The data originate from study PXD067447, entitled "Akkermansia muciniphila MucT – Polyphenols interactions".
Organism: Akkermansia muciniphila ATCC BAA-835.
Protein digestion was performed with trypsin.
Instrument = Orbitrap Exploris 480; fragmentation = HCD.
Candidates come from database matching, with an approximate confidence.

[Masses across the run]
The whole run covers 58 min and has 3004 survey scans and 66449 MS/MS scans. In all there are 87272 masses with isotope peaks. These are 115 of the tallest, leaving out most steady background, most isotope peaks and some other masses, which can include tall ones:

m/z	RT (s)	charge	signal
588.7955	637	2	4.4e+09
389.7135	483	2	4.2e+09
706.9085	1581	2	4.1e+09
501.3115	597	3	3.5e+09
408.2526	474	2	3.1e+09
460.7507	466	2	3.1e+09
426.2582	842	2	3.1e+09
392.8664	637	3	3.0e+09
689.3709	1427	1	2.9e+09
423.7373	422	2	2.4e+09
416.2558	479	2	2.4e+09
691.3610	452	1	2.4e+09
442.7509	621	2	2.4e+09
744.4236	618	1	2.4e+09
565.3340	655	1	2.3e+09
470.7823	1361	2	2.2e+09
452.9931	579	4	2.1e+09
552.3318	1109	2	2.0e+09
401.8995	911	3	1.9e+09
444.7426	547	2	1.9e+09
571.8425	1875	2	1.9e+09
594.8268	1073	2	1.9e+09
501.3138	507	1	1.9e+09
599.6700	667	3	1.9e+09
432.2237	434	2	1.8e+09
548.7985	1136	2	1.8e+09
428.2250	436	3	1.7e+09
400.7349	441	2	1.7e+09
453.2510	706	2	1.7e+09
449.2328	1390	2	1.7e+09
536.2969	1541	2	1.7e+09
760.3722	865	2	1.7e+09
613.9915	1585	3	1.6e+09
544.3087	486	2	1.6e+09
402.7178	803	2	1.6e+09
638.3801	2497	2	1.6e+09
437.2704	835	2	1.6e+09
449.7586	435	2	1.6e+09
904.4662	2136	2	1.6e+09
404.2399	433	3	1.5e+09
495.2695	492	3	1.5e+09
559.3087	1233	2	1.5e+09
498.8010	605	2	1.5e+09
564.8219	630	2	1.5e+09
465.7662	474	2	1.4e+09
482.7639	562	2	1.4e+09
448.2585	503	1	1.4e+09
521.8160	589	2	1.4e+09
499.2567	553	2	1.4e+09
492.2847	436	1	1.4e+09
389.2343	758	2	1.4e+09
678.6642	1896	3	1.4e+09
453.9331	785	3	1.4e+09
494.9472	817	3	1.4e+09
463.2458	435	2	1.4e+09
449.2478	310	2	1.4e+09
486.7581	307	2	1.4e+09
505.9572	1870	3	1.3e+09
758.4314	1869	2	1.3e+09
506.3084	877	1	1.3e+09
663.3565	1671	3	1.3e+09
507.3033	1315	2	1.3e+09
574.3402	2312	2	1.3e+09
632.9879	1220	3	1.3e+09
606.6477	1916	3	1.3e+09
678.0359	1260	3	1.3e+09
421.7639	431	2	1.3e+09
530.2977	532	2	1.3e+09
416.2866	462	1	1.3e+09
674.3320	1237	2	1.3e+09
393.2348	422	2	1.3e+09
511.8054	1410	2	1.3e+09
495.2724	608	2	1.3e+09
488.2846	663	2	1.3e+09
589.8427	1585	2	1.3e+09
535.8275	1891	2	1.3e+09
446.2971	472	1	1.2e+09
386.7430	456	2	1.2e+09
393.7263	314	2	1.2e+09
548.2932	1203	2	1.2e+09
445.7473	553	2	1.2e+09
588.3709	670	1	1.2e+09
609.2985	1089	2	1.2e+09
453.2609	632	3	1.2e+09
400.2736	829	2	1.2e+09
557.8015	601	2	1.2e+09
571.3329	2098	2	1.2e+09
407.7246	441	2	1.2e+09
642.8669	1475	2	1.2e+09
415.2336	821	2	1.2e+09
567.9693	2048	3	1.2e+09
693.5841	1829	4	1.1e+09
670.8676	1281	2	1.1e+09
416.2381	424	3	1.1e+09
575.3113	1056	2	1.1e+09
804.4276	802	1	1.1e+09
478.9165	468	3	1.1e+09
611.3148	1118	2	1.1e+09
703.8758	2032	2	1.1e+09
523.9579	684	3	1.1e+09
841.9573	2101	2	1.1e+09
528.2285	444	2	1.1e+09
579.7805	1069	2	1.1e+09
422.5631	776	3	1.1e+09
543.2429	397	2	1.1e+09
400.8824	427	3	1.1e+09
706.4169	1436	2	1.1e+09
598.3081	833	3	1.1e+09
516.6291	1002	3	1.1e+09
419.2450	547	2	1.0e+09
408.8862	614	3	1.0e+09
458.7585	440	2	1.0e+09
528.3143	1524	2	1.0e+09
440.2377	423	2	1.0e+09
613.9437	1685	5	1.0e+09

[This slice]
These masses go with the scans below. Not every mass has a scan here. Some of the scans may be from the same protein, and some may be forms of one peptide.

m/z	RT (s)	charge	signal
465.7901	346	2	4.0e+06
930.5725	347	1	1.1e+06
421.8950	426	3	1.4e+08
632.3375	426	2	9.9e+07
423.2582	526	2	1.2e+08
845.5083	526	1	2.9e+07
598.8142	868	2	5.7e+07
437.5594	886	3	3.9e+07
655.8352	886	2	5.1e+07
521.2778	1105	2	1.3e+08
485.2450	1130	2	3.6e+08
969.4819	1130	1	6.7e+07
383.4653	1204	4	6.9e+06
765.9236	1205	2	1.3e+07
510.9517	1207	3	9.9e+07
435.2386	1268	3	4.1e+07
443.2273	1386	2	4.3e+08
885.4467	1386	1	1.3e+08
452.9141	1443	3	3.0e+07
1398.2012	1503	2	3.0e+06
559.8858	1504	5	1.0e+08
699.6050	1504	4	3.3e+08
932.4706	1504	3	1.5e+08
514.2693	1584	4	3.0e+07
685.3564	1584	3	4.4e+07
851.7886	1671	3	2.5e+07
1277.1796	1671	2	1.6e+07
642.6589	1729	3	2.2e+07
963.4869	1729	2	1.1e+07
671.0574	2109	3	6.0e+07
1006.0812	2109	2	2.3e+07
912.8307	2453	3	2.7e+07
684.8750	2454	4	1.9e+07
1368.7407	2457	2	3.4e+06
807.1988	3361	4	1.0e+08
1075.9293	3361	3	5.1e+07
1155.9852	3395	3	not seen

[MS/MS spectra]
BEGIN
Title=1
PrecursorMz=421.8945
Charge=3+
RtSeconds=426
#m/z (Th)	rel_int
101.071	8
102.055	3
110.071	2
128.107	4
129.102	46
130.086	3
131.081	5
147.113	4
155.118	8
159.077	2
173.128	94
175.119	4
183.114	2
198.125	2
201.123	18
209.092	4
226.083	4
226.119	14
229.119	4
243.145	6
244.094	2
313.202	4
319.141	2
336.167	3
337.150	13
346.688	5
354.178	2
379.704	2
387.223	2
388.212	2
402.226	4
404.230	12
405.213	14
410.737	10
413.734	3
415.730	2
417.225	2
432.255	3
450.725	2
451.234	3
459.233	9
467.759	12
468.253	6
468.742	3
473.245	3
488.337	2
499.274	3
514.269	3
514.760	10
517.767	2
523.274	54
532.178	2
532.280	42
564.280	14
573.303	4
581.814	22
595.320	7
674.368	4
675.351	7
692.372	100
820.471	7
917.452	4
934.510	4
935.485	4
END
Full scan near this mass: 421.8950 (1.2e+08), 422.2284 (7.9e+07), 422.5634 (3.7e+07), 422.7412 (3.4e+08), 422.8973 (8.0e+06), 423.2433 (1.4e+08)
Peptide candidates: {"TVENKPYREK": "secure"}
Protein: beta-N-acetylhexosaminidase (Amuc_1032, B2UQX3)
Peak labels: 102.055 imm. E, 129.102 y1-H2O, 130.086 y1-NH3, 147.113 y1, 173.128 a2, 183.114 b2-H2O, 201.123 b2, 226.083 int. EN-H2O, 229.119 int. VE, 243.145 int. NK, 244.094 int. EN, 346.688 y5²⁺, 388.212 y9³⁺, 402.226 y6-NH3²⁺, 410.737 y6²⁺, 417.225 int. PYR, 432.255 y3, 467.759 y7²⁺, 523.274 y8-H2O²⁺, 532.280 y8²⁺, 573.303 y9-NH3²⁺, 581.814 y9²⁺, 595.320 y4, 675.351 y5-NH3, 692.372 y5, 820.471 y6, 934.510 y7

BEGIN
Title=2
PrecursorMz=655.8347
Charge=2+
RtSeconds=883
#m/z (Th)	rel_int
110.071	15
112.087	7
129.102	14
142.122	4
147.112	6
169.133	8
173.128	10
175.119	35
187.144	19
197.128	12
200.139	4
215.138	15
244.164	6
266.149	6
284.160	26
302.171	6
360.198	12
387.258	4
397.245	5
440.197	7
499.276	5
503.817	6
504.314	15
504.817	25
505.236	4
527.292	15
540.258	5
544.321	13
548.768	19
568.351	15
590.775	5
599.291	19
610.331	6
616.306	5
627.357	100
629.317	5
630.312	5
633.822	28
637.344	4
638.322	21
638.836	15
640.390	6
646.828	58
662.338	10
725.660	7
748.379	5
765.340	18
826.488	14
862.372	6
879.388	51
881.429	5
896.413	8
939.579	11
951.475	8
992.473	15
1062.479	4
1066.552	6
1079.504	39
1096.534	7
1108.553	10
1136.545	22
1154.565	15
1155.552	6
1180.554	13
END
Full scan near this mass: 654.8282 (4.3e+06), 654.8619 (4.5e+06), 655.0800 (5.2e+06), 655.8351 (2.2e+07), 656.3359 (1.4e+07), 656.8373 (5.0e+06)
Peptide candidates: {"LTSINCYRGQR": "secure"}
Protein: Small ribosomal subunit protein uS13 (rpsM, B2UNG5)
Peak labels: 112.087 imm. R-NH3, 175.119 y1, 187.144 a2, 197.128 b2-H2O, 215.138 b2, 284.160 b3-H2O, 302.171 b3, 360.198 y3, 397.245 b4-H2O, 440.197 y7-NH3²⁺, 499.276 y4-NH3, 540.258 y9-NH3²⁺, 548.768 y9²⁺, 590.775 y10-NH3²⁺, 599.291 y10²⁺, 646.828 precursor-H2O²⁺, 662.338 y5-NH3, 765.340 y6-NH3, 879.388 y7-NH3, 896.413 y7, 951.475 b8, 992.473 y8-NH3, 1079.504 y9-NH3, 1096.534 y9, 1108.553 a10, 1136.545 b10, 1180.554 y10-NH3

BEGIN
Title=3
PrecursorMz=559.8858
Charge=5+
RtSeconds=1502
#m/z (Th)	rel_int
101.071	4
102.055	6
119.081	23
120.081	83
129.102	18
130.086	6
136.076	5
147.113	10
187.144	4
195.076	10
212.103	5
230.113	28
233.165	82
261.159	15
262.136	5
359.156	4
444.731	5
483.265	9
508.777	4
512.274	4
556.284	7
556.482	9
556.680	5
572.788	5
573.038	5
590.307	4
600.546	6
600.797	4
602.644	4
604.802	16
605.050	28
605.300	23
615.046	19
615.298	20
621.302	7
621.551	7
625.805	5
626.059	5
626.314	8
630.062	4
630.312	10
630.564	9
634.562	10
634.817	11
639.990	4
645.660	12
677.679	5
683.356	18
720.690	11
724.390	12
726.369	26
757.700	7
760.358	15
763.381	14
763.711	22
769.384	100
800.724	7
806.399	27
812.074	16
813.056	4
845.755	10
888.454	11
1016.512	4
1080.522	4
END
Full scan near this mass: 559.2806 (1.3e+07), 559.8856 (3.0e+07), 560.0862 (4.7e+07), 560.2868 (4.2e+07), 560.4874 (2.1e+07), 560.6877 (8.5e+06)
Peptide candidates: {"FITQEEIERINENYKKGQQNADK": "secure"}
Protein: beta-N-acetylhexosaminidase (Amuc_1032, B2UQX3)
Peak labels: 101.071 imm. Q, 102.055 imm. E, 120.081 imm. F, 129.102 y1-H2O, 130.086 y1-NH3, 136.076 imm. Y, 147.113 y1, 212.103 int. TQ-H2O, 230.113 int. TQ, 233.165 a2, 261.159 b2, 359.156 int. TQE, 444.731 y8²⁺, 508.777 y9²⁺, 556.284 precursor-H2O⁵⁺, 556.482 precursor-NH3⁵⁺, 556.680 precursor-NH3⁵⁺ M+1, 590.307 y10²⁺, 602.644 y15³⁺, 645.660 y16³⁺, 683.356 y17³⁺, 726.369 y18³⁺, 760.358 y7, 769.384 y19³⁺, 812.074 y20³⁺, 845.755 y21³⁺, 888.454 y8

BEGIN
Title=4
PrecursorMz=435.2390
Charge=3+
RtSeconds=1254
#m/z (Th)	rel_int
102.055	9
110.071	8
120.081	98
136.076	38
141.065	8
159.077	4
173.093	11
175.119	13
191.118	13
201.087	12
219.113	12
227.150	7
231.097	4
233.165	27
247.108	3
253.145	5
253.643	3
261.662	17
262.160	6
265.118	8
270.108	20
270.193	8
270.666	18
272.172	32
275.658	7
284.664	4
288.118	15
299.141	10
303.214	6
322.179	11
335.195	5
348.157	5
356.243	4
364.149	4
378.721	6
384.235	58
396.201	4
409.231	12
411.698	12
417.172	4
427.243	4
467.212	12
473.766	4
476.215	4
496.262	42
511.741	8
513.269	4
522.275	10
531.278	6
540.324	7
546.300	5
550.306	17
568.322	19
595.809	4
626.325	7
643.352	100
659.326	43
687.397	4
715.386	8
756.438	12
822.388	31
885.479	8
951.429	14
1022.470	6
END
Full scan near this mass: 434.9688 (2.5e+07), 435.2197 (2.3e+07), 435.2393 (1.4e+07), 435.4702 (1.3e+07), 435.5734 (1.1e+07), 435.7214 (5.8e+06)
Peptide candidates: {"LFGTEIPNEKR": "secure"}
Protein: Small ribosomal subunit protein uS13 (rpsM, B2UNG5)
Peak labels: 102.055 imm. E, 120.081 imm. F, 175.119 y1, 233.165 a2, 270.108 int. GTE-H2O, 288.118 int. GTE, 303.214 y2, 322.179 y5²⁺, 378.721 y6²⁺, 513.269 y9-H2O²⁺, 522.275 y9²⁺, 546.300 y4, 595.809 y10²⁺, 626.325 y5-NH3, 643.352 y5, 756.438 y6, 885.479 y7
Probable second peptide in the scan: LRNPSFAEYYSHPR/4 at m/z 434.97, with 270.193 b2, 272.172 y2, 384.235 b3, 409.231 y3, 496.262 y4, 568.322 b5, 659.326 y5, 715.386 b6, 822.388 y6, 951.429 y7, 1022.470 y8

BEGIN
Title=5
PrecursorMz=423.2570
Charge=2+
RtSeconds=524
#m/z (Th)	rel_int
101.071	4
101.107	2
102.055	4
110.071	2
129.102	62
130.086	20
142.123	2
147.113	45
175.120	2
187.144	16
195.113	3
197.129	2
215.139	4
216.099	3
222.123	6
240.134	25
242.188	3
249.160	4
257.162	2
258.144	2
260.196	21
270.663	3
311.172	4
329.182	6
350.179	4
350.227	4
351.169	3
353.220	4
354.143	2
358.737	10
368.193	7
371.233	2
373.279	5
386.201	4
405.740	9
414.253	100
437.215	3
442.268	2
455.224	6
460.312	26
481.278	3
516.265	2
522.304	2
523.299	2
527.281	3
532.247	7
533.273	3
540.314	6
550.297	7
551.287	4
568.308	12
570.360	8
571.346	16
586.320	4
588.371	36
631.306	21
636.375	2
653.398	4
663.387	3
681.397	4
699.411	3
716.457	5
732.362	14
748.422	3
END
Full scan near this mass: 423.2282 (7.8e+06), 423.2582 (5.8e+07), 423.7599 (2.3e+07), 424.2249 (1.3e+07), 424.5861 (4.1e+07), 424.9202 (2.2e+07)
Peptide candidates: {"EKQSILK": "secure"}
Protein: Small ribosomal subunit protein uS13 (rpsM, B2UNG5)
Peak labels: 101.071 imm. Q, 101.107 imm. K, 102.055 a1, 129.102 y1-H2O, 130.086 y1-NH3, 147.113 y1, 216.099 int. QS, 240.134 b2-H2O, 242.188 y2-H2O, 257.162 int. KQ, 258.144 b2, 260.196 y2, 311.172 int. QSI-H2O, 329.182 int. QSI, 350.227 y6-NH3²⁺, 358.737 y6²⁺, 368.193 b3-H2O, 373.279 y3, 386.201 b3, 414.253 precursor-H2O²⁺, 442.268 int. QSIL, 455.224 b4-H2O, 460.312 y4, 568.308 b5-H2O, 570.360 y5-H2O, 571.346 y5-NH3, 586.320 b5, 588.371 y5, 681.397 b6-H2O, 699.411 b6, 716.457 y6

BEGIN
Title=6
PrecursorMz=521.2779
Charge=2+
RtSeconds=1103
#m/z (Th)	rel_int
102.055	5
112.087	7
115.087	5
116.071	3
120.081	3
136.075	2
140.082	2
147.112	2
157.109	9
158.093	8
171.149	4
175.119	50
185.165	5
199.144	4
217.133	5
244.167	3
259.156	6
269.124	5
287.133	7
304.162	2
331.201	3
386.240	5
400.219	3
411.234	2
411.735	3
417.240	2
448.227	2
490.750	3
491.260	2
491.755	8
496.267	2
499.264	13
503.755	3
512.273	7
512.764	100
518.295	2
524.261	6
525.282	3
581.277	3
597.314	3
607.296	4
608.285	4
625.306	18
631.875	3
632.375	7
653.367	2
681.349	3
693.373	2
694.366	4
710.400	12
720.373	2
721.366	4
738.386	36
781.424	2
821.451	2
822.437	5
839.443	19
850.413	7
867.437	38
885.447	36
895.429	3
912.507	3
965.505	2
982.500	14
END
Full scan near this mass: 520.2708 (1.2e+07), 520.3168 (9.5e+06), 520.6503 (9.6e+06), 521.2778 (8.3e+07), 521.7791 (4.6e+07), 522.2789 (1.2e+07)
Peptide candidates: {"RFGYTLER": "secure"}
Protein: beta-N-acetylhexosaminidase (Amuc_1032, B2UQX3)
Peak labels: 102.055 imm. E, 112.087 imm. R-NH3, 120.081 imm. F, 136.075 imm. Y, 157.109 y1-H2O, 158.093 y1-NH3, 175.119 y1, 287.133 y2-NH3, 304.162 y2, 400.219 y3-NH3, 417.240 y3, 496.267 a4, 512.273 precursor-H2O²⁺, 512.764 precursor-NH3²⁺, 518.295 y4, 524.261 b4, 597.314 a5, 607.296 b5-H2O, 608.285 b5-NH3, 625.306 b5, 681.349 y5, 710.400 a6, 720.373 b6-H2O, 721.366 b6-NH3, 738.386 b6, 839.443 a7, 850.413 b7-NH3, 867.437 b7, 885.447 y7

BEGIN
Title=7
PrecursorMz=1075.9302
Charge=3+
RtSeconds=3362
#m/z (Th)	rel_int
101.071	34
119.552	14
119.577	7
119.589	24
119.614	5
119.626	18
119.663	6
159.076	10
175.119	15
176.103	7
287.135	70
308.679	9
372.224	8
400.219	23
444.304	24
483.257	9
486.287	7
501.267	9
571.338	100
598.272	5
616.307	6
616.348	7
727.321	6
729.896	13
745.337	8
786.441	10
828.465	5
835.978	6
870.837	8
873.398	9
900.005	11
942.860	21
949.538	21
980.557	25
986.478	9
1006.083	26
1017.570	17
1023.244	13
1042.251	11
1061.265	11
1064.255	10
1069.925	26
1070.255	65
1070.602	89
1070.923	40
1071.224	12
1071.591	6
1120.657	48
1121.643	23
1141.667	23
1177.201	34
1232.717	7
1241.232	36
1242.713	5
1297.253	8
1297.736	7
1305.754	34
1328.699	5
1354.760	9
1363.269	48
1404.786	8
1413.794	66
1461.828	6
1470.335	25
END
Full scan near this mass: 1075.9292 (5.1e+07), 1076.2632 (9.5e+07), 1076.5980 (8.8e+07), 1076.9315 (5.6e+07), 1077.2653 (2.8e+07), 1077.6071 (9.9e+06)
Peptide candidates: {"TGQLTDEQLTKIVQVITTDGILIEGDLRR": "secure"}
Protein: Small ribosomal subunit protein uS13 (rpsM, B2UNG5)
Peak labels: 101.071 imm. Q, 159.076 b2, 175.119 y1, 287.135 b3, 308.679 y5²⁺, 372.224 a4, 400.219 b4, 444.304 y3, 483.257 b5-H2O, 486.287 y8²⁺, 501.267 b5, 571.338 y10²⁺, 616.348 y5, 727.321 b7-H2O, 729.896 y13²⁺, 745.337 b7, 786.441 y14²⁺, 835.978 y15²⁺, 873.398 b8, 900.005 y16²⁺, 949.538 y17²⁺, 980.557 y26³⁺, 986.478 b9, 1006.083 y18²⁺, 1023.244 y27³⁺, 1042.251 y28³⁺, 1069.925 precursor-H2O³⁺, 1070.255 precursor-NH3³⁺, 1120.657 y20²⁺, 1141.667 y10, 1177.201 y21²⁺, 1232.717 y22-NH3²⁺, 1241.232 y22²⁺, 1305.754 y23²⁺, 1328.699 b12, 1354.760 y24-NH3²⁺, 1363.269 y24²⁺, 1404.786 y25-H2O²⁺, 1413.794 y25²⁺, 1461.828 y26-NH3²⁺, 1470.335 y26²⁺

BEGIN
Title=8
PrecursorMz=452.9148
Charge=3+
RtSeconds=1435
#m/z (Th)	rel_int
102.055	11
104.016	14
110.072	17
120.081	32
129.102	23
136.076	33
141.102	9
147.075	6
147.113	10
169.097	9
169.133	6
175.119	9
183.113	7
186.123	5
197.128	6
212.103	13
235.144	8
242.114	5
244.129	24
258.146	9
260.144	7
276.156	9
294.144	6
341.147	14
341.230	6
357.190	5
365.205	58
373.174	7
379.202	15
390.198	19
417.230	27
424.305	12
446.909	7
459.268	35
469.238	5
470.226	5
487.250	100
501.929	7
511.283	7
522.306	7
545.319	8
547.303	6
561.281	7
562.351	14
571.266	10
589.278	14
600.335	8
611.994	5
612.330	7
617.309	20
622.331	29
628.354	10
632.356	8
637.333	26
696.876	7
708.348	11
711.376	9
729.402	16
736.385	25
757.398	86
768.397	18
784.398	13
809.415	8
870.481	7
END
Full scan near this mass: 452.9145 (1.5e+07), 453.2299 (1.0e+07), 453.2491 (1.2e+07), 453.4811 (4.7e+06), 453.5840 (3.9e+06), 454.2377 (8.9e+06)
Peptide candidates: {"ARLFGT(-h2o)EIPNEK": "uncertain", "ARLFGTE(-h2o)IPNEK": "outside chance"}
The doubt is over which residue is modified.
Protein: Small ribosomal subunit protein uS13 (rpsM, B2UNG5)
Peak labels, taking the likeliest candidate: 102.055 imm. E, 120.081 imm. F, 129.102 y1-H2O, 147.113 y1, 244.129 y4²⁺, 258.146 y2-H2O, 276.156 y2, 341.147 int. PNE, 341.230 b3, 373.174 y3-NH3, 379.202 b7²⁺, 390.198 y3, 446.909 precursor-H2O³⁺, 469.238 y4-H2O, 470.226 y4-NH3, 487.250 y4, 545.319 b5, 600.335 y5, 628.354 b6, 729.402 a7, 757.398 b7, 870.481 b8

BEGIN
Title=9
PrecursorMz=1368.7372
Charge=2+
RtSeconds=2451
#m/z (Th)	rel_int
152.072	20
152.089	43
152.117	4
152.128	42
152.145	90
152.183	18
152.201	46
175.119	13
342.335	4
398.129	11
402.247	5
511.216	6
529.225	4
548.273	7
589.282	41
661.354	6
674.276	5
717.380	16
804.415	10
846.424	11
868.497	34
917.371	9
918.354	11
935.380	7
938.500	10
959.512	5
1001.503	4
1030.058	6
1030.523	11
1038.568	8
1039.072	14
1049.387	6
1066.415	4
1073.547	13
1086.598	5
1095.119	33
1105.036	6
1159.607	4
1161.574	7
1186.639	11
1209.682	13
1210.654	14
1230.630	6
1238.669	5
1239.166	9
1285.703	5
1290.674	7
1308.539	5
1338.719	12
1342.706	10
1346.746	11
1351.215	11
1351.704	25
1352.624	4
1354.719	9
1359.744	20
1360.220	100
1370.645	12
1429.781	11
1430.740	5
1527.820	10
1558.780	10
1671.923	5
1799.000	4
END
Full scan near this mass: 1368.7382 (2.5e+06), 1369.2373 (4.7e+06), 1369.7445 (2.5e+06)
Against scan 4, the neutral mass is about 1432.76 Da heavier. The peaks in common include that scan's y1. Moved by the same mass, divided by the ion's charge: that scan's y5²⁺ to 1038.568 (y18²⁺ here), y6²⁺ to 1095.119 (y19²⁺ here), y9²⁺ to 1238.669 (y22²⁺ here).
Peptide candidates: {"LFGTEIPNEKRIEASLPYIYGIGR": "secure"}
Protein: Small ribosomal subunit protein uS13 (rpsM, B2UNG5)
Peak labels: 175.119 y1, 402.247 y4, 548.273 b5, 661.354 b6, 717.380 y13-H2O²⁺, 868.497 y15²⁺, 938.500 y8, 1001.503 b9, 1030.058 b18²⁺, 1038.568 y18²⁺, 1039.072 y18²⁺ M+1, 1086.598 b19²⁺, 1095.119 y19²⁺, 1159.607 y20²⁺, 1209.682 y11, 1238.669 y22²⁺, 1239.166 y22²⁺ M+1, 1285.703 b11, 1338.719 y12, 1359.744 precursor-H2O²⁺, 1360.220 precursor-NH3²⁺, 1527.820 b13, 1799.000 b16

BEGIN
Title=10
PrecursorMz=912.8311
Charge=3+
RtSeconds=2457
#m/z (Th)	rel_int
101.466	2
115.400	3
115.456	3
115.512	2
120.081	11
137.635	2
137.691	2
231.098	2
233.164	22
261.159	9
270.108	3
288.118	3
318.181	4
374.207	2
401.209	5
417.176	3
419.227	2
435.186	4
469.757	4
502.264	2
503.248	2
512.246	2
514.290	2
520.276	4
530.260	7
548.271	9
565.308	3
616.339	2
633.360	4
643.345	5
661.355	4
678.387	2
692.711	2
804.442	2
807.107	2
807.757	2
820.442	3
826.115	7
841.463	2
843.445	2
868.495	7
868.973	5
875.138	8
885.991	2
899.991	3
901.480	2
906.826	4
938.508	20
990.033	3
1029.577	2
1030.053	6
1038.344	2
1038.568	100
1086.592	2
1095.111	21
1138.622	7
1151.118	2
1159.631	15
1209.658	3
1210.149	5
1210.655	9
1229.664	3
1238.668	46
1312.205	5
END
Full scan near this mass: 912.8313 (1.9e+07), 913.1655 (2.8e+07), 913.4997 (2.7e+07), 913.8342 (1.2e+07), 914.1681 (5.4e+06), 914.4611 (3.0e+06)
The same neutral mass as scan 9, at another charge and at about the same time. Shared peaks include scan 9's b19²⁺, y8, y11, y15²⁺, y18²⁺, y19²⁺, y20²⁺ and y22²⁺.
Peptide candidates: {"LFGTEIPNEKRIEASLPYIYGIGR": "secure"}
Protein: Small ribosomal subunit protein uS13 (rpsM, B2UNG5)
Peak labels: 120.081 imm. F, 231.098 int. TE, 233.164 a2, 261.159 b2, 270.108 int. GTE-H2O, 288.118 int. GTE, 318.181 b3, 374.207 int. LPY, 419.227 b4, 435.186 int. FGTE, 469.757 y8²⁺, 520.276 a5, 530.260 b5-H2O, 548.271 b5, 565.308 y5, 633.360 a6, 643.345 b11²⁺, 661.355 b6, 678.387 y6, 804.442 y14²⁺, 807.107 y21³⁺, 826.115 y22³⁺, 841.463 y7, 843.445 b15²⁺, 868.495 y15²⁺, 875.138 y23³⁺, 899.991 b16²⁺, 906.826 precursor-H2O³⁺, 938.508 y8, 990.033 y17²⁺, 1029.577 y18-H2O²⁺, 1030.053 b18²⁺, 1038.568 y18²⁺, 1086.592 b19²⁺, 1095.111 y19²⁺, 1138.622 y10, 1151.118 y20-NH3²⁺, 1159.631 y20²⁺, 1209.658 y11, 1210.149 y21²⁺, 1210.655 y21²⁺ M+1, 1229.664 y22-H2O²⁺, 1238.668 y22²⁺, 1312.205 y23²⁺

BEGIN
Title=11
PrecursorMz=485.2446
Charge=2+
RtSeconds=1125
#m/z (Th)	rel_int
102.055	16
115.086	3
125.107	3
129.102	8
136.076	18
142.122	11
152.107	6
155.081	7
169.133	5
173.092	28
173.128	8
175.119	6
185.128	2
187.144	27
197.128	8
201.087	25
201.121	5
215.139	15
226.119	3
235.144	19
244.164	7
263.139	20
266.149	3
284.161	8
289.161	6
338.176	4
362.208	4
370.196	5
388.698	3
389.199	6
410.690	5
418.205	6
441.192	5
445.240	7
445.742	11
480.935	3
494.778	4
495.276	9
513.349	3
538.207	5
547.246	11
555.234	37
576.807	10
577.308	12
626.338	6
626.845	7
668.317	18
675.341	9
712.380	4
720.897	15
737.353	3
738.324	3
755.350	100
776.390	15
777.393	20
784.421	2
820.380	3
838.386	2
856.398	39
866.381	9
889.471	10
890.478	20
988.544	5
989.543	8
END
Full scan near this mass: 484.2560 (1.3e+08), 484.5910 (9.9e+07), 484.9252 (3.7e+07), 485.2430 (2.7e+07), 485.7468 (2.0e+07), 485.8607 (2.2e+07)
Against scan 2, this peptide measures about 341.18 Da lighter. Shared peaks include scan 2's b2 and y1. Moved by the same mass: that scan's y7 to 555.234 (y4 here), y9 to 755.350 (y6 here).
Peptide candidates: {"LTSINCYR": "secure"}
Protein: Small ribosomal subunit protein uS13 (rpsM, B2UNG5)
Peak labels: 136.076 imm. Y, 173.128 int. SI-CO, 175.119 y1, 187.144 a2, 197.128 b2-H2O, 201.121 int. SI, 215.139 b2, 284.161 b3-H2O, 441.192 y3, 538.207 y4-NH3, 555.234 y4, 668.317 y5, 738.324 y6-NH3, 755.350 y6, 838.386 y7-H2O, 856.398 y7
Probable second peptide in the scan: AEVYVLTKEEGGR/3 at m/z 484.26, with 201.087 b2, 289.161 y3, 418.205 y4, 547.246 y5, 675.341 y6, 776.390 y7, 889.471 y8, 988.544 y9

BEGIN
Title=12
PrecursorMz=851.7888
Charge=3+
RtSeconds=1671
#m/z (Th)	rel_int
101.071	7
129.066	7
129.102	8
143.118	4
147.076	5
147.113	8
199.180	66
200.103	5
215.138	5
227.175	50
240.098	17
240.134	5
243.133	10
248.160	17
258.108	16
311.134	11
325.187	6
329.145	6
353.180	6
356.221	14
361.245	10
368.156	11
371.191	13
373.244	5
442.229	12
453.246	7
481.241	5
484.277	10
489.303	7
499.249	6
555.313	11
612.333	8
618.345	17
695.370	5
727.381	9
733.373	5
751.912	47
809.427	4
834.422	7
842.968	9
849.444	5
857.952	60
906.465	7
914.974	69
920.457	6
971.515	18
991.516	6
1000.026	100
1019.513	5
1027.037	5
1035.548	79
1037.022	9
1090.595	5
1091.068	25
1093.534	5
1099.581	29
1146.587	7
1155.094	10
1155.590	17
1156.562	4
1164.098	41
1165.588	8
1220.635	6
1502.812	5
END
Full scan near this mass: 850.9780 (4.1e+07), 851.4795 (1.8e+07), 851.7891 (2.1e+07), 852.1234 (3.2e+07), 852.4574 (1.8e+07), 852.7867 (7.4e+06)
Peptide candidates: {"ILEQAGINPDIRTGQLTDEQLTK": "secure"}
Protein: Small ribosomal subunit protein uS13 (rpsM, B2UNG5)
Peak labels: 101.071 imm. Q, 129.066 int. AG, 129.102 y1-H2O, 147.113 y1, 199.180 a2, 200.103 int. QA, 215.138 int. LT, 227.175 b2, 240.098 int. EQ-H2O, 243.133 int. LE, 248.160 y2, 258.108 int. EQ, 311.134 int. EQA-H2O, 325.187 int. INP, 329.145 int. EQA, 353.180 int. LEQ-H2O, 356.221 b3, 361.245 y3, 371.191 int. LEQ, 442.229 int. LEQA, 484.277 b4, 489.303 y4, 555.313 b5, 612.333 b6, 618.345 y5, 695.370 y12²⁺, 733.373 y6, 751.912 y13²⁺, 809.427 y14²⁺, 834.422 y7, 849.444 y15-NH3²⁺, 857.952 y15²⁺, 906.465 y16-NH3²⁺, 914.974 y16²⁺, 971.515 y17²⁺, 991.516 y18-NH3²⁺, 1000.026 y18²⁺, 1027.037 y19-NH3²⁺, 1035.548 y19²⁺, 1091.068 y20-NH3²⁺, 1099.581 y20²⁺, 1155.094 y21-H2O²⁺, 1155.590 y21-NH3²⁺, 1164.098 y21²⁺, 1220.635 y22²⁺, 1502.812 y13

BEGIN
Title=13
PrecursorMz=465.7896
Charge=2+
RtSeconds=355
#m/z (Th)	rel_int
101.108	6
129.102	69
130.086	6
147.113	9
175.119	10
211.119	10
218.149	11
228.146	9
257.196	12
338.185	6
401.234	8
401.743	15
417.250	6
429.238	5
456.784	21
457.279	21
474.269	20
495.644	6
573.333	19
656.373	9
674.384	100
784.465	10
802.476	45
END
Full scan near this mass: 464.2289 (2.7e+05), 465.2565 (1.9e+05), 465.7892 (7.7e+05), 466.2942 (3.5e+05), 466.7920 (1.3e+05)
Peptide candidates: {"KKTVGAQAK": "secure"}
Protein: Small ribosomal subunit protein uS13 (rpsM, B2UNG5)
Peak labels: 101.108 a1, 129.102 y1-H2O, 130.086 y1-NH3, 147.113 y1, 218.149 y2, 257.196 b2, 401.743 y8²⁺, 417.250 y4, 456.784 precursor-H2O²⁺, 457.279 precursor-NH3²⁺, 474.269 y5, 573.333 y6, 656.373 y7-H2O, 674.384 y7, 784.465 b8, 802.476 y8

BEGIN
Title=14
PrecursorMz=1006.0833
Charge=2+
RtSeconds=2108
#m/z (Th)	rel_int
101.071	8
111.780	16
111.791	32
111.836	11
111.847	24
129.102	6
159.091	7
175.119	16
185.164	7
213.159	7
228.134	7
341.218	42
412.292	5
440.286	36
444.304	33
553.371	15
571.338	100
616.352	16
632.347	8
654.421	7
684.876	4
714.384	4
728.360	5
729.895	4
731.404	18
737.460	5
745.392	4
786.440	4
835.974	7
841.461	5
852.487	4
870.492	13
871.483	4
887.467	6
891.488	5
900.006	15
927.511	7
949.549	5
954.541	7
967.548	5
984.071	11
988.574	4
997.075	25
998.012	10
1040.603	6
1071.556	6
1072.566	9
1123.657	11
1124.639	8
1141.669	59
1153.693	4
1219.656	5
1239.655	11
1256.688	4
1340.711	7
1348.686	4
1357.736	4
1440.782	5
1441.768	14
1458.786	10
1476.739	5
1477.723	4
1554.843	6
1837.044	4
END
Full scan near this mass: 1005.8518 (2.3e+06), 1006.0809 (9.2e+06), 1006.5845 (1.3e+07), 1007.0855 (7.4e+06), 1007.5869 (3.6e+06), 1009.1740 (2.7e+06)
Relative to scan 7, this peptide measures about 1214.62 Da lighter. Recurring here: scan 7's y3, y5, y10, y10²⁺, y13²⁺, y14²⁺, y15²⁺ and y16²⁺.
Peptide candidates: {"IVQVITTDGILIEGDLRR": "secure"}
Protein: Small ribosomal subunit protein uS13 (rpsM, B2UNG5)
Peak labels: 101.071 imm. Q, 175.119 y1, 185.164 a2, 213.159 b2, 228.134 int. VQ, 341.218 b3, 412.292 a4, 440.286 b4, 444.304 y3, 553.371 b5, 571.338 y10²⁺, 616.352 y5, 654.421 b6, 728.360 y6-NH3, 729.895 y13²⁺, 737.460 b7-H2O, 745.392 y6, 786.440 y14²⁺, 835.974 y15²⁺, 852.487 b8-H2O, 870.492 b8, 891.488 y16-NH3²⁺, 900.006 y16²⁺, 927.511 b9, 954.541 y8-NH3, 997.075 precursor-H2O²⁺, 1040.603 b10, 1123.657 y10-H2O, 1124.639 y10-NH3, 1141.669 y10, 1256.688 y11, 1340.711 y12-NH3, 1357.736 y12, 1440.782 y13-H2O, 1441.768 y13-NH3, 1458.786 y13, 1554.843 y14-NH3, 1837.044 b17

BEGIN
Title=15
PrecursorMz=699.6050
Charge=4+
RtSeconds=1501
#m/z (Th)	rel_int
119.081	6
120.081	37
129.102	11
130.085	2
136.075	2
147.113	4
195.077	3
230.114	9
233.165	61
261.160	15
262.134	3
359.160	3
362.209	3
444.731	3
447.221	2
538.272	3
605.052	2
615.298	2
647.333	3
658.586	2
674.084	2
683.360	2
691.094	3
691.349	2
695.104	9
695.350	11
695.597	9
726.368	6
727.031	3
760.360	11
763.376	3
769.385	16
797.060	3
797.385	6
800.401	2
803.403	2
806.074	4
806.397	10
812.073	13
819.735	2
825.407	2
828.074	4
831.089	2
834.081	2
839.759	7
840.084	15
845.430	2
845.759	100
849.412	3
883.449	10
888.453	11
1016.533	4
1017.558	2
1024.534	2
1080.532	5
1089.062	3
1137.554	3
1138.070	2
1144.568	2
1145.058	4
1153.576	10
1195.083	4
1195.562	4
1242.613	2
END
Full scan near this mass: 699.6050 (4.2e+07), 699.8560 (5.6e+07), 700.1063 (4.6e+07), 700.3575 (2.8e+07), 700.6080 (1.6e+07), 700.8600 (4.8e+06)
Same neutral mass as scan 3, at another charge and at about the same time. Recurring here: scan 3's y7, y8, y8²⁺, y17³⁺, y18³⁺, y19³⁺, y20³⁺ and y21³⁺.
Peptide candidates: {"FITQEEIERINENYKKGQQNADK": "secure"}
Protein: beta-N-acetylhexosaminidase (Amuc_1032, B2UQX3)
Peak labels: 120.081 imm. F, 129.102 y1-H2O, 130.085 y1-NH3, 136.075 imm. Y, 147.113 y1, 230.114 int. TQ, 233.165 a2, 261.160 b2, 359.160 int. TQE, 362.209 b3, 444.731 y8²⁺, 447.221 y4, 647.333 y11²⁺, 683.360 y17³⁺, 695.104 precursor-H2O⁴⁺, 695.350 precursor-NH3⁴⁺, 695.597 precursor-NH3⁴⁺ M+1, 726.368 y18³⁺, 760.360 y7, 769.385 y19³⁺, 812.073 y20³⁺, 825.407 y14²⁺, 845.430 b21³⁺, 845.759 y21³⁺, 883.449 y22³⁺, 888.453 y8, 1024.534 y17²⁺, 1080.532 y18-NH3²⁺, 1089.062 y18²⁺, 1144.568 y19-H2O²⁺, 1145.058 y19-NH3²⁺, 1153.576 y19²⁺

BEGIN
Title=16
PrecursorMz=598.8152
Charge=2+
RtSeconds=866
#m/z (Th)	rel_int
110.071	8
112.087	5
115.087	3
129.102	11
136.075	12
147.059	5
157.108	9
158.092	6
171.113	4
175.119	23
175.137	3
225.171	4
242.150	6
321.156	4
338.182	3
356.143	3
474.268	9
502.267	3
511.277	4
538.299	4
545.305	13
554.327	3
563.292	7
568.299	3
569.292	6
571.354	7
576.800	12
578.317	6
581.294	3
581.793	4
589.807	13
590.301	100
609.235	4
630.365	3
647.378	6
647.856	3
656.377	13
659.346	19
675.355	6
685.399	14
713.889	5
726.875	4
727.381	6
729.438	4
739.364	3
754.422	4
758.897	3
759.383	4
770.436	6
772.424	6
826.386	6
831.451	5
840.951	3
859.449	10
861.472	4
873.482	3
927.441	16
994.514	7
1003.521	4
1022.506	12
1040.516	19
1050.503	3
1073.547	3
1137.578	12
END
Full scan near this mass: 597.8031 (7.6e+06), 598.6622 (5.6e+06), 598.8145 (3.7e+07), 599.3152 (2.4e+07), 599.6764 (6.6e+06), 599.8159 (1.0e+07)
Peptide candidates: {"RLTSINC(pam)YR": "probable"}
Protein: Small ribosomal subunit protein uS13 (rpsM, B2UNG5)
Peak labels: 112.087 imm. R-NH3, 136.075 imm. Y, 157.108 y1-H2O, 158.092 y1-NH3, 175.119 y1, 321.156 y2-NH3, 338.182 y2, 554.327 b5-NH3, 571.354 b5, 589.807 precursor-H2O²⁺, 590.301 precursor-NH3²⁺, 685.399 b6, 739.364 y5, 826.386 y6, 831.451 a7, 859.449 b7, 927.441 y7, 994.514 a8, 1022.506 b8, 1040.516 y8

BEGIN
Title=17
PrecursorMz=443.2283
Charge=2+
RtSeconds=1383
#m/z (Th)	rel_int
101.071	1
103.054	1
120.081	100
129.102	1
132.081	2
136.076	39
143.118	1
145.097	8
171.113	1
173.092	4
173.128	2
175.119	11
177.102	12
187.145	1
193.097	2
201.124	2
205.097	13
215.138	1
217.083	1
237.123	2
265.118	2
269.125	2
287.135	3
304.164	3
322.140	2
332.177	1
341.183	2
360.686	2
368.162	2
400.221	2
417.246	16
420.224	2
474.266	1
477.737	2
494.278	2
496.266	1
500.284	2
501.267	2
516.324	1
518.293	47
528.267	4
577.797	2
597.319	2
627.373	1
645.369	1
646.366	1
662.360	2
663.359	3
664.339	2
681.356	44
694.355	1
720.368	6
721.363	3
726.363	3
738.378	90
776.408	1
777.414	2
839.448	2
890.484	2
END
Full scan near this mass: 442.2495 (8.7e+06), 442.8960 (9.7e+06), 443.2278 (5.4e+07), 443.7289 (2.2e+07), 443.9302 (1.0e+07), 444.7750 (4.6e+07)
Against scan 6, the neutral mass is about 156.10 Da lighter. The peaks in common include scan 6's y1, y2, y3, y4 and y5. Shifted by that mass: scan 6's b4 to 368.162 (b3 here).
Peptide candidates: {"FGYTLER": "secure"}
Protein: beta-N-acetylhexosaminidase (Amuc_1032, B2UQX3)
Peak labels: 120.081 imm. F, 136.076 imm. Y, 175.119 y1, 177.102 a2, 187.145 int. TL-CO, 205.097 b2, 215.138 int. TL, 237.123 int. YT-CO, 265.118 int. YT, 287.135 y2-NH3, 304.164 y2, 322.140 int. GYT, 332.177 y5-H2O²⁺, 341.183 y5²⁺, 360.686 y6-H2O²⁺, 368.162 b3, 400.221 y3-NH3, 417.246 y3, 500.284 y4-H2O, 501.267 y4-NH3, 518.293 y4, 681.356 y5, 720.368 y6-H2O, 738.378 y6

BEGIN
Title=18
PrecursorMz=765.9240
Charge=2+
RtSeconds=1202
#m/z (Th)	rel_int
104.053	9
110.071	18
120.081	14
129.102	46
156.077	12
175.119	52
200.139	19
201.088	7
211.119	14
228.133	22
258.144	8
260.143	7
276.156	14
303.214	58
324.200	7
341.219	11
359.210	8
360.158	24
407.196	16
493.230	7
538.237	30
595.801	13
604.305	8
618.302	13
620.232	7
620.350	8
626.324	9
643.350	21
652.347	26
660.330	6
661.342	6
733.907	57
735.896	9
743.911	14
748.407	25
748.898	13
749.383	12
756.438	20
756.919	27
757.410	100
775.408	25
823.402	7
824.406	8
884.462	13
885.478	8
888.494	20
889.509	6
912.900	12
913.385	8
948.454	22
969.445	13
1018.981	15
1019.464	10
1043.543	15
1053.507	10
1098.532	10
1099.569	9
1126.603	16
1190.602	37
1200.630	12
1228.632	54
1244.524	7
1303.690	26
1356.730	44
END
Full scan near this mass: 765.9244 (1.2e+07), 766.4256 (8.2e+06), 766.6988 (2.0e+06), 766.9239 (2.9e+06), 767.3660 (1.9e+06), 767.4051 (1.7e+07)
Against scan 4, this peptide measures about 227.14 Da heavier. The peaks in common include scan 4's y1, y2, y5, y6, y7 and y10²⁺.
Peptide candidates: {"ARLFGTEIPNEKR": "secure"}
Protein: Small ribosomal subunit protein uS13 (rpsM, B2UNG5)
Peak labels: 120.081 imm. F, 175.119 y1, 211.119 b2-NH3, 258.144 int. EK, 303.214 y2, 324.200 b3-NH3, 595.801 y10²⁺, 626.324 y5-NH3, 643.350 y5, 652.347 y11²⁺, 756.438 y6, 756.919 precursor-H2O²⁺, 757.410 precursor-NH3²⁺, 775.408 b7, 885.478 y7, 888.494 b8, 1043.543 y9, 1190.602 y10, 1200.630 a11, 1228.632 b11, 1303.690 y11, 1356.730 b12

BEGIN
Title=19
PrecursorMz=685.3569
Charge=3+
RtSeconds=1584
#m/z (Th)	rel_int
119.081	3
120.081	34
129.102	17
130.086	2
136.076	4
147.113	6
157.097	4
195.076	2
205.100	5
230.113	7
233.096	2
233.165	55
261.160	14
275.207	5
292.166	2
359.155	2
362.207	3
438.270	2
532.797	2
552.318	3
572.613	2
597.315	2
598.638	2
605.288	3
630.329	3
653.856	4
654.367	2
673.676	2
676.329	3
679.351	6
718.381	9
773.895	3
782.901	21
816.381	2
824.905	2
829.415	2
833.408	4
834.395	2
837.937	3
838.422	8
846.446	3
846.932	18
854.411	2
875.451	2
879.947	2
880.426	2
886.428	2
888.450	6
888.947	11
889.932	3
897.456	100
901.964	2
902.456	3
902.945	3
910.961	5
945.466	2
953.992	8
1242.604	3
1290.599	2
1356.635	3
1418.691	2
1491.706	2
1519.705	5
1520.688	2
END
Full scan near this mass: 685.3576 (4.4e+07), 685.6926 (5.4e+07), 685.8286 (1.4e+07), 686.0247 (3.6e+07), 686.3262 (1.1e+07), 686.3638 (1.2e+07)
Compared with scan 15, the neutral mass is about 741.34 Da lighter. The peaks in common include that scan's b2, b3 and y1. Moved by the same mass, divided by the ion's charge: that scan's y17²⁺ to 653.856 (y10²⁺ here), y18²⁺ to 718.381 (y11²⁺ here), y19²⁺ to 782.901 (y12²⁺ here), y21³⁺ to 598.638 (y14³⁺ here).
Peptide candidates: {"FITQEEIERINENYKK": "secure"}
Protein: beta-N-acetylhexosaminidase (Amuc_1032, B2UQX3)
Peak labels: 120.081 imm. F, 129.102 y1-H2O, 130.086 y1-NH3, 136.076 imm. Y, 147.113 y1, 230.113 int. TQ, 233.165 a2, 261.160 b2, 275.207 y2, 292.166 int. YK, 359.155 int. TQE, 362.207 b3, 438.270 y3, 532.797 y8²⁺, 552.318 y4, 597.315 y9²⁺, 598.638 y14³⁺, 630.329 b10²⁺, 653.856 y10²⁺, 679.351 precursor-H2O³⁺, 718.381 y11²⁺, 773.895 y12-H2O²⁺, 782.901 y12²⁺, 837.937 y13-H2O²⁺, 838.422 y13-NH3²⁺, 846.932 y13²⁺, 888.450 y14-H2O²⁺, 888.947 y14-NH3²⁺, 897.456 y14²⁺, 945.466 b15-H2O²⁺, 953.992 y15²⁺

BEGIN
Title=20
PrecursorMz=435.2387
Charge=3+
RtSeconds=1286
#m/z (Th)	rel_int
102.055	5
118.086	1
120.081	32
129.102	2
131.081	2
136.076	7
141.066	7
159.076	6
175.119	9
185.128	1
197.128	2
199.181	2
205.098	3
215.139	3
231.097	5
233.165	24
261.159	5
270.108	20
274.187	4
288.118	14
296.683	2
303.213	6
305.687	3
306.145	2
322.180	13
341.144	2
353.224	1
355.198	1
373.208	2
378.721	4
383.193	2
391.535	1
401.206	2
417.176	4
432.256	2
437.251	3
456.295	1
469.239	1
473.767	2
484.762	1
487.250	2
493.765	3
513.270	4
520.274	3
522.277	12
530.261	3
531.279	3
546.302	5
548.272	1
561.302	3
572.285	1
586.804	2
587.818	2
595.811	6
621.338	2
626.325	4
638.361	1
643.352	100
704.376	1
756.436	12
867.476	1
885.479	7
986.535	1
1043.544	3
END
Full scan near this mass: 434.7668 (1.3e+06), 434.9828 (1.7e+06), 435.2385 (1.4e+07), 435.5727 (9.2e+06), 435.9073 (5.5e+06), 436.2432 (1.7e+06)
The same precursor as scan 4. Recurring here: that scan's y4, y5, y5²⁺, y6, y6²⁺, y7, y9²⁺ and y10²⁺.
Peptide candidates: {"LFGTEIPNEKR": "secure"}
Protein: Small ribosomal subunit protein uS13 (rpsM, B2UNG5)
Peak labels: 102.055 imm. E, 120.081 imm. F, 131.081 int. GT-CO, 141.066 int. GT-H2O, 159.076 int. GT, 175.119 y1, 205.098 int. FG, 231.097 int. TE, 233.165 a2, 261.159 b2, 270.108 int. GTE-H2O, 288.118 int. GTE, 303.213 y2, 306.145 int. FGT, 322.180 y5²⁺, 341.144 int. PNE, 378.721 y6²⁺, 401.206 int. GTEI, 432.256 y3, 469.239 int. PNEK, 484.762 y8-H2O²⁺, 493.765 y8²⁺, 513.270 y9-H2O²⁺, 520.274 a5, 522.277 y9²⁺, 530.261 b5-H2O, 546.302 y4, 548.272 b5, 586.804 y10-H2O²⁺, 595.811 y10²⁺, 626.325 y5-NH3, 643.352 y5, 756.436 y6, 867.476 y7-H2O, 885.479 y7, 986.535 y8, 1043.544 y9

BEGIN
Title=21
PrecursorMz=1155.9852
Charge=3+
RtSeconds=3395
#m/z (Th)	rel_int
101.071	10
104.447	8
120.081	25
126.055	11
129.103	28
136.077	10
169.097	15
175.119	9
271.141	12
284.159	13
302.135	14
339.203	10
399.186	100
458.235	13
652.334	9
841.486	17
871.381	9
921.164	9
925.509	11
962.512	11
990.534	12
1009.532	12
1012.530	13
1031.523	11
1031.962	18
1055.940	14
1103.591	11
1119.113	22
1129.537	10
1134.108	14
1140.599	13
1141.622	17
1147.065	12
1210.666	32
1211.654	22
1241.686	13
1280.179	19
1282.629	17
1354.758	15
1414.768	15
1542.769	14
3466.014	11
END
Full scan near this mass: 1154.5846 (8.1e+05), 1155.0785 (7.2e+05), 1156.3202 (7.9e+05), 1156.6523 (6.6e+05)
Peptide candidates: unknown

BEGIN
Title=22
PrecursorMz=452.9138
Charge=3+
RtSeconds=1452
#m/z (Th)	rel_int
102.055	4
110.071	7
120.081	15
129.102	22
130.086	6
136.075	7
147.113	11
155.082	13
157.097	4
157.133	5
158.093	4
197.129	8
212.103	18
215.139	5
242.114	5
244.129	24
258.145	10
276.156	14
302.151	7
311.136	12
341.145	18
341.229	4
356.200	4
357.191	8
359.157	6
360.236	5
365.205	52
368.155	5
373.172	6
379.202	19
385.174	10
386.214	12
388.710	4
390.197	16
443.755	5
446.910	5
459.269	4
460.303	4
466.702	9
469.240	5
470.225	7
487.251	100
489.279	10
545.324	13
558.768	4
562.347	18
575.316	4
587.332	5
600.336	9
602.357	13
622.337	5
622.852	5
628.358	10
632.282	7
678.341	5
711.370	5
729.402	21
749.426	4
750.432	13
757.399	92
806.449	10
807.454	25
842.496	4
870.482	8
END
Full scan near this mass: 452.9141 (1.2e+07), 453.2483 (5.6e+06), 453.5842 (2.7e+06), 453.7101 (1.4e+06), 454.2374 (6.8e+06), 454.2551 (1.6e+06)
Peptide candidates: {"ARLFGT(-h2o)EIPNEK": "uncertain", "ARLFGTE(-h2o)IPNEK": "outside chance"}
The doubt is over which residue is modified.
Protein: Small ribosomal subunit protein uS13 (rpsM, B2UNG5)
Peak labels, taking the likeliest candidate: 102.055 imm. E, 120.081 imm. F, 129.102 y1-H2O, 130.086 y1-NH3, 147.113 y1, 212.103 int. PN, 244.129 y4²⁺, 258.145 y2-H2O, 276.156 y2, 341.145 int. PNE, 341.229 b3, 373.172 y3-NH3, 379.202 b7²⁺, 390.197 y3, 446.910 precursor-H2O³⁺, 469.240 y4-H2O, 470.225 y4-NH3, 487.251 y4, 545.324 b5, 600.336 y5, 628.358 b6, 711.370 y6-H2O, 729.402 a7, 757.399 b7, 870.482 b8

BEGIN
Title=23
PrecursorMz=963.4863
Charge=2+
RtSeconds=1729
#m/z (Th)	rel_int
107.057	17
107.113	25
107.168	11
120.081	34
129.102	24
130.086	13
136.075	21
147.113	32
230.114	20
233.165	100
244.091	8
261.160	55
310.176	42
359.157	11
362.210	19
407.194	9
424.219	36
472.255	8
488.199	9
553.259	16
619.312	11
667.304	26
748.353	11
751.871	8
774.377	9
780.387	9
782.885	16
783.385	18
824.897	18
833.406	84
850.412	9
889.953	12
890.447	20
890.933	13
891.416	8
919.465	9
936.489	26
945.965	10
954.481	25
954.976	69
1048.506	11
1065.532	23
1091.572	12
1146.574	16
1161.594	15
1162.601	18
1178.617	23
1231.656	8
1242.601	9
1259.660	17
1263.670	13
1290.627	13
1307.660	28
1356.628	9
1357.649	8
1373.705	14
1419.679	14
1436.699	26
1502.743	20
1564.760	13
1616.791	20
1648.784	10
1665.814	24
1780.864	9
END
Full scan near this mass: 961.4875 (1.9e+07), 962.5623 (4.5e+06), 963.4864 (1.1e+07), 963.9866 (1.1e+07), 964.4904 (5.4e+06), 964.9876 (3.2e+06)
Compared with scan 19, the neutral mass is about 128.09 Da lighter. Recurring here: that scan's b2, b3 and y1. Shifted by that mass, divided by the ion's charge: that scan's y3 to 310.176 (y2 here), y4 to 424.219 (y3 here), y13²⁺ to 782.885 (y12²⁺ here), y14²⁺ to 833.406 (y13²⁺ here), y15²⁺ to 889.953 (y14²⁺ here).
Peptide candidates: {"FITQEEIERINENYK": "secure"}
Protein: beta-N-acetylhexosaminidase (Amuc_1032, B2UQX3)
Peak labels: 120.081 imm. F, 129.102 y1-H2O, 130.086 y1-NH3, 136.075 imm. Y, 147.113 y1, 230.114 int. TQ, 233.165 a2, 244.091 int. NE, 261.160 b2, 310.176 y2, 359.157 int. TQE, 362.210 b3, 407.194 y3-NH3, 424.219 y3, 472.255 b4-H2O, 488.199 int. TQEE, 553.259 y4, 619.312 b5, 667.304 y5, 748.353 b6, 751.871 b12²⁺, 774.377 y12-NH3²⁺, 780.387 y6, 782.885 y12²⁺, 783.385 y12²⁺ M+1, 824.897 y13-NH3²⁺, 833.406 y13²⁺, 889.953 y14²⁺, 890.447 y14²⁺ M+1, 919.465 y7-NH3, 936.489 y7, 954.481 precursor-H2O²⁺, 954.976 precursor-NH3²⁺, 1048.506 y8-NH3, 1065.532 y8, 1146.574 b9, 1161.594 y9-NH3, 1162.601 y9-NH3 M+1, 1178.617 y9, 1259.660 b10, 1290.627 y10-NH3, 1307.660 y10, 1373.705 b11, 1419.679 y11-NH3, 1436.699 y11, 1502.743 b12, 1564.760 y12, 1616.791 b13, 1648.784 y13-NH3, 1665.814 y13

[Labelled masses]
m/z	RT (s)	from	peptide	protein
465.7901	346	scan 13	KKTVGAQAK	rpsM
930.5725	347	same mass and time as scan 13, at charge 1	KKTVGAQAK	rpsM
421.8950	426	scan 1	TVENKPYREK	beta-N-acetylhexosaminidase (B2UQX3)
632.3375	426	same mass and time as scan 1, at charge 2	TVENKPYREK	beta-N-acetylhexosaminidase (B2UQX3)
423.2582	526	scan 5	EKQSILK	rpsM
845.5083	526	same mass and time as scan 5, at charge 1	EKQSILK	rpsM
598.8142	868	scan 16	RLTSINC(pam)YR	rpsM
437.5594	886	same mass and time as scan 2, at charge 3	LTSINCYRGQR	rpsM
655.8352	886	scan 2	LTSINCYRGQR	rpsM
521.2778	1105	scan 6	RFGYTLER	beta-N-acetylhexosaminidase (B2UQX3)
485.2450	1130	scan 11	LTSINCYR	rpsM
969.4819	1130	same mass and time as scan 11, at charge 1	LTSINCYR	rpsM
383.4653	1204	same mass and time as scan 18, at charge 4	ARLFGTEIPNEKR	rpsM
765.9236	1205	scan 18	ARLFGTEIPNEKR	rpsM
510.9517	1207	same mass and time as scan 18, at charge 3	ARLFGTEIPNEKR	rpsM
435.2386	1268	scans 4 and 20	LFGTEIPNEKR	rpsM
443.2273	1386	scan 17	FGYTLER	beta-N-acetylhexosaminidase (B2UQX3)
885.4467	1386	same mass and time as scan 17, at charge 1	FGYTLER	beta-N-acetylhexosaminidase (B2UQX3)
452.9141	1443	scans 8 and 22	ARLFGT(-h2o)EIPNEK (site uncertain)	rpsM
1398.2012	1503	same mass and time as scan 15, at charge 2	FITQEEIERINENYKKGQQNADK	beta-N-acetylhexosaminidase (B2UQX3)
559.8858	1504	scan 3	FITQEEIERINENYKKGQQNADK	beta-N-acetylhexosaminidase (B2UQX3)
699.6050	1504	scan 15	FITQEEIERINENYKKGQQNADK	beta-N-acetylhexosaminidase (B2UQX3)
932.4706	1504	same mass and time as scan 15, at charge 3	FITQEEIERINENYKKGQQNADK	beta-N-acetylhexosaminidase (B2UQX3)
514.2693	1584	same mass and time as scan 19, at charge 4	FITQEEIERINENYKK	beta-N-acetylhexosaminidase (B2UQX3)
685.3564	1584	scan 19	FITQEEIERINENYKK	beta-N-acetylhexosaminidase (B2UQX3)
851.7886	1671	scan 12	ILEQAGINPDIRTGQLTDEQLTK	rpsM
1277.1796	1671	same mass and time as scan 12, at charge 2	ILEQAGINPDIRTGQLTDEQLTK	rpsM
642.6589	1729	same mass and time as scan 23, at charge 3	FITQEEIERINENYK	beta-N-acetylhexosaminidase (B2UQX3)
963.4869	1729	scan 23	FITQEEIERINENYK	beta-N-acetylhexosaminidase (B2UQX3)
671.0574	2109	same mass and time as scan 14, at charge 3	IVQVITTDGILIEGDLRR	rpsM
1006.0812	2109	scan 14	IVQVITTDGILIEGDLRR	rpsM
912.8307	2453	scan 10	LFGTEIPNEKRIEASLPYIYGIGR	rpsM
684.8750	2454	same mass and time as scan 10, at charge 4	LFGTEIPNEKRIEASLPYIYGIGR	rpsM
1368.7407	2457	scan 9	LFGTEIPNEKRIEASLPYIYGIGR	rpsM
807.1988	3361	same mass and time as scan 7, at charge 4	TGQLTDEQLTKIVQVITTDGILIEGDLRR	rpsM
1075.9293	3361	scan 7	TGQLTDEQLTKIVQVITTDGILIEGDLRR	rpsM
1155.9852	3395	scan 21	unknown	-

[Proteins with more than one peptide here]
- Scans 1, 3, 6, 15, 17, 19 and 23: 6 peptides of beta-N-acetylhexosaminidase (Amuc_1032, B2UQX3). These scans cover residues 478-518 of its 518 residues.
- Scans 2, 4, 5, 7, 8, 9, 10, 11, 12, 13, 14, 16, 18, 20 and 22: 12 peptides of Small ribosomal subunit protein uS13 (rpsM, B2UNG5). These scans cover residues 2-27, 33-92 and 115-123 of its 125 residues.